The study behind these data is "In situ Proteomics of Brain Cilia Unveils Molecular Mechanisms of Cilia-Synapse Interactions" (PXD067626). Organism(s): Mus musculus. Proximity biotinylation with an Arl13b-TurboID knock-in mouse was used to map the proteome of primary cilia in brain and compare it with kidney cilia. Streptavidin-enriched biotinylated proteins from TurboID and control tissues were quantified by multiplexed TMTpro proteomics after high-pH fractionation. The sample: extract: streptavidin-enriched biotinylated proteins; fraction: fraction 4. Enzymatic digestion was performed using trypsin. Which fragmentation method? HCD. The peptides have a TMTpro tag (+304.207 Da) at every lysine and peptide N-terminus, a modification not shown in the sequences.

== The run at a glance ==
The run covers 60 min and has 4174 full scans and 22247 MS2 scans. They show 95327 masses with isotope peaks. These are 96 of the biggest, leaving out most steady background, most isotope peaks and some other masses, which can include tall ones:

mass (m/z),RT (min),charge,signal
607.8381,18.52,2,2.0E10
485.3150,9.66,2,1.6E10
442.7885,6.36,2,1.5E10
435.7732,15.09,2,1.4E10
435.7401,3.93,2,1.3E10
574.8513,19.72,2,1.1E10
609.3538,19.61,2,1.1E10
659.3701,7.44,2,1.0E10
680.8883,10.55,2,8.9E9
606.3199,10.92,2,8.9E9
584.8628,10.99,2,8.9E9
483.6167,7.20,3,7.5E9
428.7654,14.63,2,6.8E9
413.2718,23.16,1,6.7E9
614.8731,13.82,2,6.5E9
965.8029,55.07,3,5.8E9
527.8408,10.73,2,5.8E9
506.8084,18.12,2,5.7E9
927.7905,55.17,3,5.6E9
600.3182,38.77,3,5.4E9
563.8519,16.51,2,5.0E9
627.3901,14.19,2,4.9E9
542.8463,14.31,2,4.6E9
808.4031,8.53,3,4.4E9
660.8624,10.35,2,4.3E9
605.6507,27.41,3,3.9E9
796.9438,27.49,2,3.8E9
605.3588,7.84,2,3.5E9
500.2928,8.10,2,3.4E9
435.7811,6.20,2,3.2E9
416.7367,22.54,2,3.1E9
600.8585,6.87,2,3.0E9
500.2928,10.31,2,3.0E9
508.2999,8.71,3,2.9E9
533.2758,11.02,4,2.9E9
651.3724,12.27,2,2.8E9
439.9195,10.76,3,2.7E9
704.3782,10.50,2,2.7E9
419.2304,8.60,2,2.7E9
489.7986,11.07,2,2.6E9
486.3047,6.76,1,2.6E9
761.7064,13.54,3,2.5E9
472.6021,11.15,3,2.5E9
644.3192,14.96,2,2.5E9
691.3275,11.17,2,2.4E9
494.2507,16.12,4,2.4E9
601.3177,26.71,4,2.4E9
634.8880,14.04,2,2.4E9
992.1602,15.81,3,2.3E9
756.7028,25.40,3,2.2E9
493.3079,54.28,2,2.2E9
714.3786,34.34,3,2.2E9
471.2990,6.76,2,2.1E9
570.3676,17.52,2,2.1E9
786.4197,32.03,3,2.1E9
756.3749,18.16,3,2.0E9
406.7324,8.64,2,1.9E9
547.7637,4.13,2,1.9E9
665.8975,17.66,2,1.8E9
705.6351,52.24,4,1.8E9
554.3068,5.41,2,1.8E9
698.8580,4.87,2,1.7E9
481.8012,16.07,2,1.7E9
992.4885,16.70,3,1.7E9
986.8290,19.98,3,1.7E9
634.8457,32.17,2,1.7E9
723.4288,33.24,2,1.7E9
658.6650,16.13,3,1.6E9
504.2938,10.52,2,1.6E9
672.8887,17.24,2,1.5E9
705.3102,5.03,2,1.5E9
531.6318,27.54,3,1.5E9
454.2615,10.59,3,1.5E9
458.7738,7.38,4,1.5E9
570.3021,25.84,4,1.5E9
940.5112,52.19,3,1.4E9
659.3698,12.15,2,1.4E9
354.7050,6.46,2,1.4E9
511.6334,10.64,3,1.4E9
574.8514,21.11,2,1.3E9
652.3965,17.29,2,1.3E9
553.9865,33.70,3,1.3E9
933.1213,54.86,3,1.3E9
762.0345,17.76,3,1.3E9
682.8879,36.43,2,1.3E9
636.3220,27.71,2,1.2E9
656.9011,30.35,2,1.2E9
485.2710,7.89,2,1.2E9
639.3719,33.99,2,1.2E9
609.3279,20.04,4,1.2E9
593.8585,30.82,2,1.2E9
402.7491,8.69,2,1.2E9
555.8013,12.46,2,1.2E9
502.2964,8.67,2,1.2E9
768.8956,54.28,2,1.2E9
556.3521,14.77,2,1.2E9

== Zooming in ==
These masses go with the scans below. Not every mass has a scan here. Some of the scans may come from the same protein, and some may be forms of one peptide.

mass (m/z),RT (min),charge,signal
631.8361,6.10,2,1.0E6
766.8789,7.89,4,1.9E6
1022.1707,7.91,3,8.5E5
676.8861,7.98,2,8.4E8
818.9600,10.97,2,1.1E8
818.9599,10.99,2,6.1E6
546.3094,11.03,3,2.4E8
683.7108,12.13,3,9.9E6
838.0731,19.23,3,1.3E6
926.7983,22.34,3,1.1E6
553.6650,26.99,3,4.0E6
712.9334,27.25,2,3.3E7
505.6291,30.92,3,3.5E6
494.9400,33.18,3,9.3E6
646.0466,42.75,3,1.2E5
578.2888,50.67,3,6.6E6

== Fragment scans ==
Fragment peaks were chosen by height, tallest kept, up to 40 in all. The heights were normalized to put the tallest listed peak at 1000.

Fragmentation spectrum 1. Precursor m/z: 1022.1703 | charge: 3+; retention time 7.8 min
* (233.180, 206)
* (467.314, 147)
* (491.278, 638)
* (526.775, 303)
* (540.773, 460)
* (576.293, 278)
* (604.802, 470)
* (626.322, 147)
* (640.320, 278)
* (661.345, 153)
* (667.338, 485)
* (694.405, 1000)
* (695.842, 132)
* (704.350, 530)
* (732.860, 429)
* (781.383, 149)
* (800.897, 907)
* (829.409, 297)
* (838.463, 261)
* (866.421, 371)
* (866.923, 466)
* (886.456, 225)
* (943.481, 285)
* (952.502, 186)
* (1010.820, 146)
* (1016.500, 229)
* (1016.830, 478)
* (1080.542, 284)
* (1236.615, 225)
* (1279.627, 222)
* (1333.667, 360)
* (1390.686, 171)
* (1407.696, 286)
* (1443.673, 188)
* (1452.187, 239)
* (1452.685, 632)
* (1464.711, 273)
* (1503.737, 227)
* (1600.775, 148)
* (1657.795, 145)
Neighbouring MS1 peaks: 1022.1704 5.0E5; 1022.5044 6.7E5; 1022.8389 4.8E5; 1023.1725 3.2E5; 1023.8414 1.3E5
Ranking:
#1 GEP(+15.99)GPQGHAGAQGPP(+15.99)GP(+15.99)P(+15.99)GNNGSP(+15.99)GGK: more likely than not, 75%
Fragment ions: {"y11": 1333.667, "y11++": 667.338, "y12 +G": 1390.686, "y12++": 695.842, "y13 +P(+15.99)": 1503.737, "y14 +P": 1600.775, "y14++": 800.897, "y15 +G": 1657.795, "y15++": 829.409, "b2 +GE": 491.278, "b4 +P(+15.99)G": 661.345, "b6 +PQ": 886.456, "b7 +G": 943.481, "b8 +H": 1080.542, "b8++": 540.773, "b9++ +A": 576.293, "b10++ +G": 604.802, "b11 +A": 1279.627, "b11++": 640.320, "b12 +Q": 1407.696, "b12++": 704.350, "b13 +G": 1464.711, "b13++": 732.860, "b14++ +P": 781.383, "b16++ +P(+15.99)G": 866.421, "precursor-NH3+++": 1016.500, "b16++ isotope": 866.923, "precursor-NH3+++ isotope": 1016.830}

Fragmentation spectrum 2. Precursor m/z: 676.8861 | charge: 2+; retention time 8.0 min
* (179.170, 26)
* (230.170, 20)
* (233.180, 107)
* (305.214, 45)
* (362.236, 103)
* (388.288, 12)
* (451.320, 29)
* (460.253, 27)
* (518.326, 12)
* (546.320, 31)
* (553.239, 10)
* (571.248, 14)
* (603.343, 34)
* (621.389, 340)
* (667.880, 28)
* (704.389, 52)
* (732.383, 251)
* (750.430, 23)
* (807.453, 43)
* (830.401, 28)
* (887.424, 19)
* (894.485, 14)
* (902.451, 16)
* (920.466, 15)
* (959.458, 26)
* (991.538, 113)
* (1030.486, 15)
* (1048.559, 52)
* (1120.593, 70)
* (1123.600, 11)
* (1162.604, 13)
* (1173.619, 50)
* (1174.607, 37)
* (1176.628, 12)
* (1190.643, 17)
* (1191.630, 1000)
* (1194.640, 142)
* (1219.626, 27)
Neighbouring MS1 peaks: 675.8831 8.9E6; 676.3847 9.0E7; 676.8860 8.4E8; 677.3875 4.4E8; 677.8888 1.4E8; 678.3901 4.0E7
Ranking:
#1 GPSGEP(+15.99)GK: more likely than not, 75%
Fragment ions: {"y1 +K": 451.320, "y3 +P(+15.99)G": 621.389, "y4 +E": 750.430, "y5 +G": 807.453, "y6 +S": 894.485, "y7 +P": 991.538, "b1 +G": 362.236, "b3 +PS": 546.320, "b4 +G": 603.343, "b5 +E": 732.383, "b7 +P(+15.99)G": 902.451, "a3": 518.326, "a5": 704.389, "precursor-H2O++": 667.880, "tag ion": 305.214}

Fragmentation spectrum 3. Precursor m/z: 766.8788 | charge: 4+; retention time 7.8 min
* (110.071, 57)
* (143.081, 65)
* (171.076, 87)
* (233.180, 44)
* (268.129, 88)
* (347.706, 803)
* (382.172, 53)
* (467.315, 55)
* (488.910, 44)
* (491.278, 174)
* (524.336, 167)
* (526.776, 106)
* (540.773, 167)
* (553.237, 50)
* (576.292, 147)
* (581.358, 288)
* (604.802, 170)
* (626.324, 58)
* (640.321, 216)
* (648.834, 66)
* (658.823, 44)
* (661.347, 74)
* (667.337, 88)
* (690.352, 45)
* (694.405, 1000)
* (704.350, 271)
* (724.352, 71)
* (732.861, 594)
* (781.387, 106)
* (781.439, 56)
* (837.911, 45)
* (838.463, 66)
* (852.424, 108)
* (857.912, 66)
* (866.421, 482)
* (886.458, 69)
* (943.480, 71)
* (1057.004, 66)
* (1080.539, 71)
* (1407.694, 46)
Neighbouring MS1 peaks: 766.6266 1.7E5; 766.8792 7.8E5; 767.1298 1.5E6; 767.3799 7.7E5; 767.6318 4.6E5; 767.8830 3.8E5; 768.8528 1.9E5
Ranking: no confident match

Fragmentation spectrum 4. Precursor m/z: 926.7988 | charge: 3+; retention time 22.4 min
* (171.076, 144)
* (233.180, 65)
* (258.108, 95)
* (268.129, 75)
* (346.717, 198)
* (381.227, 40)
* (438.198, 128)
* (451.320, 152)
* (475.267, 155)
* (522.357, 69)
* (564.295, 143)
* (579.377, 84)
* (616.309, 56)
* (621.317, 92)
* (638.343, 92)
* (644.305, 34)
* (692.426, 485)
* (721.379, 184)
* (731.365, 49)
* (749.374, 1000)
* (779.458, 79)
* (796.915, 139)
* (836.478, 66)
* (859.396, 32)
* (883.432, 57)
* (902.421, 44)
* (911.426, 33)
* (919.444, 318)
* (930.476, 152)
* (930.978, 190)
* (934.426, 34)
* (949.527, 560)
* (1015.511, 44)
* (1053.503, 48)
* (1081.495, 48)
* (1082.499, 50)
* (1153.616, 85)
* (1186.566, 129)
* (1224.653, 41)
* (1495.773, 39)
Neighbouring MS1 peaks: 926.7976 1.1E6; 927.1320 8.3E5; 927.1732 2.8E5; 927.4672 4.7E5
Ranking:
#1 GSDGQP(+15.99)GPP(+15.99)GPP(+15.99)GTAGFP(+15.99)GSP(+15.99)GAK: more likely than not, 70%
Fragment ions: {"y1 +K": 451.320, "y2 +A": 522.357, "y3 +G": 579.377, "y4 +P(+15.99)": 692.426, "y4++": 346.717, "y5 +S": 779.458, "y6 +G": 836.478, "y7 +P(+15.99)": 949.527, "y7++": 475.267, "y9 +GF": 1153.616, "y10 +A": 1224.653, "y13 +P(+15.99)GT": 1495.773, "y14++ +P": 796.915, "y17++ +PP(+15.99)G": 930.476, "y19++ +P(+15.99)G": 1015.511, "b3 +GSD": 564.295, "b4 +G": 621.317, "b5 +Q": 749.374, "b7 +P(+15.99)G": 919.444, "b10 +PP(+15.99)G": 1186.566, "y5-H2O++": 381.227, "b5-H2O": 731.365, "b7-NH3": 902.421, "a5": 721.379, "P(+15.99)G internal": 171.076, "P(+15.99)GS internal": 258.108, "P(+15.99)GP internal": 268.129, "P(+15.99)GPP(+15.99)G internal": 438.198, "y17++ isotope": 930.978}

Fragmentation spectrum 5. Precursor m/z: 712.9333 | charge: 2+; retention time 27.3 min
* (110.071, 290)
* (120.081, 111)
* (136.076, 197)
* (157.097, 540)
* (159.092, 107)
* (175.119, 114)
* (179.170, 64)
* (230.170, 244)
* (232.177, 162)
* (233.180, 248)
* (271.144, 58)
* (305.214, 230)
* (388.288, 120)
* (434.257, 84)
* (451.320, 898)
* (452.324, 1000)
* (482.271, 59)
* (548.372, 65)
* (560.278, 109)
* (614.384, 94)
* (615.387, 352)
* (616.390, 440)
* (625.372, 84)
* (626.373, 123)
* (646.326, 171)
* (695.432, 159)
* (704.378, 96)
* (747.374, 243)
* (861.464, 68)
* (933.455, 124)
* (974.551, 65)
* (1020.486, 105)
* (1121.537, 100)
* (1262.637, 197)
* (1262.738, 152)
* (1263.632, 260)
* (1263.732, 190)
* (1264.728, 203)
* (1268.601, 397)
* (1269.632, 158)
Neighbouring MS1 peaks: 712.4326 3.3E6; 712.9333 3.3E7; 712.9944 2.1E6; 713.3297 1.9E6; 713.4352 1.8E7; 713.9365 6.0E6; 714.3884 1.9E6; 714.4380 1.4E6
Ranking: no reliable match

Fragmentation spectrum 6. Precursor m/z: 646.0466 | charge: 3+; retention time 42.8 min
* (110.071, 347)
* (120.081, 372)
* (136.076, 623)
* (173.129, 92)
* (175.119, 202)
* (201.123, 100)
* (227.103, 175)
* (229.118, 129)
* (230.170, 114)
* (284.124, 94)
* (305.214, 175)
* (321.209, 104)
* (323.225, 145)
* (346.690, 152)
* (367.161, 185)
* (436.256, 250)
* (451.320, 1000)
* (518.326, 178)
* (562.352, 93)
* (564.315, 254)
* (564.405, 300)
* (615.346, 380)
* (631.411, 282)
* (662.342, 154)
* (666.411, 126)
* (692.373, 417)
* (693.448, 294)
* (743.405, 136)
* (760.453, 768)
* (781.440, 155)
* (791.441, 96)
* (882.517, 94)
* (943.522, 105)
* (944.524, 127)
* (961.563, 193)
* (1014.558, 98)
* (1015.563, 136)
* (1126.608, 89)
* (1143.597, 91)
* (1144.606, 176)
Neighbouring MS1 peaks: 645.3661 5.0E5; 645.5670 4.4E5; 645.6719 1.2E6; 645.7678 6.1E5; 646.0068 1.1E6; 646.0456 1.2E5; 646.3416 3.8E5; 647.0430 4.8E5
Ranking:
#1 GGVLEPEGTVEIK: almost certain, 99%
Fragment ions: {"y1 +K": 451.320, "y2 +I": 564.405, "y3 +E": 693.448, "b3 +GGV": 518.326, "b4 +L": 631.411, "b5 +E": 760.453, "b9-H2O": 1126.608, "PEG internal": 284.124, "tag ion": 305.214}

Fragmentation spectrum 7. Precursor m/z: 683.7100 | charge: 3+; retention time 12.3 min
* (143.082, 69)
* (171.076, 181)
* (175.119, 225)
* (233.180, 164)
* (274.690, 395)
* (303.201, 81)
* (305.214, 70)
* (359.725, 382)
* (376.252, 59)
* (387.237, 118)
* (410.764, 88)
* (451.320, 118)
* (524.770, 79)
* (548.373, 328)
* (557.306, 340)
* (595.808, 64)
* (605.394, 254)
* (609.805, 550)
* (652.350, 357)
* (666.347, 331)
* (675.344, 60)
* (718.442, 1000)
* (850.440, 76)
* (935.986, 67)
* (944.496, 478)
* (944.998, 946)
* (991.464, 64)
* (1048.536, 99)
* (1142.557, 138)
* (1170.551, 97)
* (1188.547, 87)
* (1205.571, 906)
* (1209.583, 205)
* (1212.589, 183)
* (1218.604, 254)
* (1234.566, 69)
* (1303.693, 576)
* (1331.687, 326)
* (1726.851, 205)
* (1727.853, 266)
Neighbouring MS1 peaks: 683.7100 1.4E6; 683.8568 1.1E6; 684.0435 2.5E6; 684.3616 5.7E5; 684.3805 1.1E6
Ranking:
#1 GERGEAGSP(+15.99)GIP(+15.99)GPK: about even, 40%
Fragment ions: {"y1 +K": 451.320, "y2 +P": 548.373, "y2++": 274.690, "y3 +G": 605.394, "y3++": 303.201, "y4 +P(+15.99)": 718.442, "y4++": 359.725, "b8": 1048.536, "b8++": 524.770, "b10 +P(+15.99)G": 1218.604, "b10++": 609.805, "b11 +I": 1331.687, "b11++": 666.347, "a11": 1303.693, "P(+15.99)G-CO internal": 143.082, "P(+15.99)G internal": 171.076, "tag ion": 305.214}

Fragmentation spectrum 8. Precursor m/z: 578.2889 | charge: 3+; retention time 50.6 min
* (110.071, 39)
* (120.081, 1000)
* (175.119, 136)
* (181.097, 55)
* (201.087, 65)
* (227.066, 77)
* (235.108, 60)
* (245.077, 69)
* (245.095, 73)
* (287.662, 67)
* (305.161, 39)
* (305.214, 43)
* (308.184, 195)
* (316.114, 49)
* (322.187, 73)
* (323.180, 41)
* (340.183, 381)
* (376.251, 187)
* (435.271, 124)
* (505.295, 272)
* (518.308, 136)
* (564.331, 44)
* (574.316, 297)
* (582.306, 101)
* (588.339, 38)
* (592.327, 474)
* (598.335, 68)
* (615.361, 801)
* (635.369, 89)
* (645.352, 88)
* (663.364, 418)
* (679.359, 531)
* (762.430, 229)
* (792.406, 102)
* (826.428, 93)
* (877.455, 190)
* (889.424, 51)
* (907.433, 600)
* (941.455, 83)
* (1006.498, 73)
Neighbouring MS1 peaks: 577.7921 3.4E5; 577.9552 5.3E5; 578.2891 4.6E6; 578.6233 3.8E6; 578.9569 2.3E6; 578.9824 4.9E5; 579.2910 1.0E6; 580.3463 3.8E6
Ranking:
#1 AESAEDFPM(+15.99)LFR: almost certain, 99%
Fragment ions: {"y1 +R": 175.119, "y2 +F": 322.187, "y3 +L": 435.271, "y4 +M(+15.99)": 582.306, "y5 +P": 679.359, "y5++": 340.183, "y6 +F": 826.428, "y7 +D": 941.455, "b1 +A": 376.251, "b2 +E": 505.295, "b3 +S": 592.327, "b4 +A": 663.364, "b5 +E": 792.406, "b6 +D": 907.433, "y2-NH3": 305.161, "y4-CH4SO": 518.308, "y5-CH4SO": 615.361, "y5-CH4SO++": 308.184, "y6-CH4SO": 762.430, "y7-CH4SO": 877.455, "y8-CH4SO": 1006.498, "b3-H2O": 574.316, "b4-H2O": 645.352, "b6-H2O": 889.424, "a3": 564.331, "a4": 635.369, "AE internal": 201.087, "ED-H2O internal": 227.066, "ED internal": 245.077, "PM(+15.99) internal": 245.095, "AED internal": 316.114, "immonium F": 120.081, "tag ion": 305.214}

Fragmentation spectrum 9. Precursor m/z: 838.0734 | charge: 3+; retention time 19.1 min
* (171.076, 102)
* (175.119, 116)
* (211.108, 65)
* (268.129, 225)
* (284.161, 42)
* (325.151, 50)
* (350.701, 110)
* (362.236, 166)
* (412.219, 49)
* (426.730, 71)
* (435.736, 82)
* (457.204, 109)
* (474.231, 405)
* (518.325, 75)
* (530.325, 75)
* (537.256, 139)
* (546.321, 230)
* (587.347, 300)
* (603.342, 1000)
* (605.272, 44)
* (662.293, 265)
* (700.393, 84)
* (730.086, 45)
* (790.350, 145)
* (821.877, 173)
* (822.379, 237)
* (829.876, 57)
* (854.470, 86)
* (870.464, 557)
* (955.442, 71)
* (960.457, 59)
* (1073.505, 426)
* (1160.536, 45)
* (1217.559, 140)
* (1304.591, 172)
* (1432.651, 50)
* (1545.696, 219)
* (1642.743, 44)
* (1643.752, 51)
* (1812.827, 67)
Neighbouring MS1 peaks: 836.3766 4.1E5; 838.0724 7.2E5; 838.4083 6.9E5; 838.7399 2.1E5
Ranking:
#1 GP(+15.99)AGPP(+15.99)GPP(+15.99)GASGSP(+15.99)GLQGMP(+15.99)GER: more likely than not, 70%
Fragment ions: {"y1 +R": 175.119, "y4 +P(+15.99)GE": 474.231, "y5 +M": 605.272, "y6 +G": 662.293, "y7 +Q": 790.350, "y9 +GL": 960.457, "y10 +P(+15.99)": 1073.505, "y10++": 537.256, "y11 +S": 1160.536, "y12 +G": 1217.559, "y13 +S": 1304.591, "y15 +GA": 1432.651, "y16 +P(+15.99)": 1545.696, "y17 +P": 1642.743, "y17++": 821.877, "y19 +P(+15.99)G": 1812.827, "y20++ +P": 955.442, "b1 +G": 362.236, "b3 +P(+15.99)A": 546.321, "b4 +G": 603.342, "b5 +P": 700.393, "b7 +P(+15.99)G": 870.464, "y4-NH3": 457.204, "a3": 518.325, "P(+15.99)G internal": 171.076, "PP(+15.99) internal": 211.108, "GPP(+15.99) internal": 268.129, "P(+15.99)GL internal": 284.161, "GPP(+15.99)G internal": 325.151, "P(+15.99)GLQ internal": 412.219, "y17++ isotope": 822.379, "y17 isotope": 1643.752}

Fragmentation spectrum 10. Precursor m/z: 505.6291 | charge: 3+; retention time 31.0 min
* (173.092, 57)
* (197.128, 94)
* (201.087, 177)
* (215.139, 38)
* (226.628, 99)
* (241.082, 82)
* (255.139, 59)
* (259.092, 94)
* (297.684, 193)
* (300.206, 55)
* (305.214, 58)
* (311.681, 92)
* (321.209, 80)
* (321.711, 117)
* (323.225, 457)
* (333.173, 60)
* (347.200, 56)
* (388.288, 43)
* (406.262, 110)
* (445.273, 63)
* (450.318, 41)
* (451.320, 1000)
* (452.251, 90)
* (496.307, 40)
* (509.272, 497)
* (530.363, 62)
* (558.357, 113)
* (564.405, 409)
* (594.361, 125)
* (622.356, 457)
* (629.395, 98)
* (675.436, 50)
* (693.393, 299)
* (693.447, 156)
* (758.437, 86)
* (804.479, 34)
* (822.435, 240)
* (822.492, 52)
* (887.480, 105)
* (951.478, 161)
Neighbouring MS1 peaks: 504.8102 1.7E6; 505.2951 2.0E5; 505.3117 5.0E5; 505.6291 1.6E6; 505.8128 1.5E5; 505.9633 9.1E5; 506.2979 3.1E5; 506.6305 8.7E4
Ranking:
#1 M(+15.99)GLAEEIK: almost certain, 99%
Fragment ions: {"y1 +K": 451.320, "y2 +I": 564.405, "y3 +E": 693.447, "y4 +E": 822.492, "b1 +M(+15.99)": 452.251, "b2 +G": 509.272, "b3 +L": 622.356, "b4 +A": 693.393, "b5 +E": 822.435, "b6 +E": 951.478, "y3-H2O": 675.436, "y4-H2O": 804.479, "b2-CH4SO": 445.273, "b3-CH4SO": 558.357, "b4-CH4SO": 629.395, "b5-CH4SO": 758.437, "b6-CH4SO": 887.480, "a3": 594.361, "AE-CO internal": 173.092, "AE internal": 201.087, "EE-H2O internal": 241.082, "EE internal": 259.092, "tag ion": 305.214}

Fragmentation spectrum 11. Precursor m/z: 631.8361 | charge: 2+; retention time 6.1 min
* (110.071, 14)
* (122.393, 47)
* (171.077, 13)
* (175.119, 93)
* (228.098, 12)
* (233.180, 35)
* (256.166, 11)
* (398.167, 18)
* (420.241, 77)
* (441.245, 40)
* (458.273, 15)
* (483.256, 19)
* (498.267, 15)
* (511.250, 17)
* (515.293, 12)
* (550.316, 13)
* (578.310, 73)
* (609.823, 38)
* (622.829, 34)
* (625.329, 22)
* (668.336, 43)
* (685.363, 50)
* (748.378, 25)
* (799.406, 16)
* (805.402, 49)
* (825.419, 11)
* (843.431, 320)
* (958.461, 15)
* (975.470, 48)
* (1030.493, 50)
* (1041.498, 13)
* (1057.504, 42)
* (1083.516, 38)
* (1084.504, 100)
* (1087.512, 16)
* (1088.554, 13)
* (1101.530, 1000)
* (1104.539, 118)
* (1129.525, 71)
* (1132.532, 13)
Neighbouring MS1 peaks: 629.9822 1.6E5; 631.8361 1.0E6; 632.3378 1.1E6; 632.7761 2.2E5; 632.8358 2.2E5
Ranking:
#1 DGTP(+15.99)GGP(+15.99)GIR: more likely than not, 75%
Fragment ions: {"y1 +R": 175.119, "y4 +P(+15.99)GI": 458.273, "y5 +G": 515.293, "y7 +P(+15.99)G": 685.363, "y9 +GT": 843.431, "b1 +D": 420.241, "b3 +GT": 578.310, "b5 +P(+15.99)G": 748.378, "b6 +G": 805.402, "b8 +P(+15.99)G": 975.470, "b9 +I": 1088.554, "y4-NH3": 441.245, "y5-NH3": 498.267, "y7-NH3": 668.336, "y9-H2O": 825.419, "a3": 550.316, "precursor-H2O++": 622.829, "P(+15.99)GG internal": 228.098, "P(+15.99)GGP(+15.99)G internal": 398.167, "P(+15.99)GGP(+15.99)GI internal": 511.250}

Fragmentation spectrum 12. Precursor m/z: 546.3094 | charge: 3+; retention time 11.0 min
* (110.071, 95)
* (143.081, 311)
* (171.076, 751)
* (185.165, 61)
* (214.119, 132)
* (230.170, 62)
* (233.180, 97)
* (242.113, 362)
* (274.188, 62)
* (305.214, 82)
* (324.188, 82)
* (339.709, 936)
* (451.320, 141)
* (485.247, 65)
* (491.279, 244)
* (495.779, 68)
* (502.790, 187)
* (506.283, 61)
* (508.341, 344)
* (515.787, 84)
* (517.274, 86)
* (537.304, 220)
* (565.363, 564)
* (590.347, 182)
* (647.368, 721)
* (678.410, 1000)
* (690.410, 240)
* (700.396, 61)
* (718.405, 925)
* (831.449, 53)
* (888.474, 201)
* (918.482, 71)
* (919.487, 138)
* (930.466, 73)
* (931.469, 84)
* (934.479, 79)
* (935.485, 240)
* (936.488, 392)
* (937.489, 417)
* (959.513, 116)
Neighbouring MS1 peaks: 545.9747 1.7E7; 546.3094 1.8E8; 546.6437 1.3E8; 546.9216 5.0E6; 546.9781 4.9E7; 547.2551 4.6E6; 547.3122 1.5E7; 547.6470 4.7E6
Ranking:
#1 GEVGAP(+15.99)GAP(+15.99)GGK: highly likely, 90%
Fragment ions: {"y1 +K": 451.320, "y2 +G": 508.341, "y3 +G": 565.363, "y4 +P(+15.99)": 678.410, "y4++": 339.709, "y8++": 495.779, "b2 +GE": 491.279, "b3 +V": 590.347, "b4 +G": 647.368, "b5 +A": 718.405, "b6 +P(+15.99)": 831.449, "b7 +G": 888.474, "b8 +A": 959.513, "b5-H2O": 700.396, "a5": 690.410, "P(+15.99)G-CO internal": 143.081, "P(+15.99)G internal": 171.076, "GAP(+15.99) internal": 242.113, "tag ion": 305.214}

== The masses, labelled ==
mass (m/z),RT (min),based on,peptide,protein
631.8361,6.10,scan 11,DGTP(+15.99)GGP(+15.99)GIR (uncertain),"Col3a1, if the peptide is right"
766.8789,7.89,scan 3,unlabelled,-
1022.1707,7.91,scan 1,GEP(+15.99)GPQGHAGAQGPP(+15.99)GP(+15.99)P(+15.99)GNNGSP(+15.99)GGK (uncertain),"Col3a1, if the peptide is right"
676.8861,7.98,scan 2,GPSGEP(+15.99)GK (uncertain),"Col3a1 (or a close relative), if the peptide is right"
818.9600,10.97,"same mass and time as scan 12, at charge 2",GEVGAP(+15.99)GAP(+15.99)GGK,Col3a1
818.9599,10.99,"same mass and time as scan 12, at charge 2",GEVGAP(+15.99)GAP(+15.99)GGK,Col3a1
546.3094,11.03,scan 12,GEVGAP(+15.99)GAP(+15.99)GGK,Col3a1
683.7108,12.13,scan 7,GERGEAGSP(+15.99)GIP(+15.99)GPK (only a guess),"Col3a1, if the peptide is right"
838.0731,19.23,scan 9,GP(+15.99)AGPP(+15.99)GPP(+15.99)GASGSP(+15.99)GLQGMP(+15.99)GER (uncertain),"Col3a1, if the peptide is right"
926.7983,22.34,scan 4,GSDGQP(+15.99)GPP(+15.99)GPP(+15.99)GTAGFP(+15.99)GSP(+15.99)GAK (uncertain),"Col3a1, if the peptide is right"
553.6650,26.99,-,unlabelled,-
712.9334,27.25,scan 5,unlabelled,-
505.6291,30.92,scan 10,M(+15.99)GLAEEIK,Acacb
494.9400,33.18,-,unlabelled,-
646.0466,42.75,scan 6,GGVLEPEGTVEIK,Acacb
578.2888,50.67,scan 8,AESAEDFPM(+15.99)LFR,Acacb

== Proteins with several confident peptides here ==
- Scans 6, 8 and 10: 3 peptides of Acetyl-CoA carboxylase 2 (Acacb, E9Q4Z2). These scans cover residues 457-468, 1825-1832 and 2216-2228 of its 2448 residues.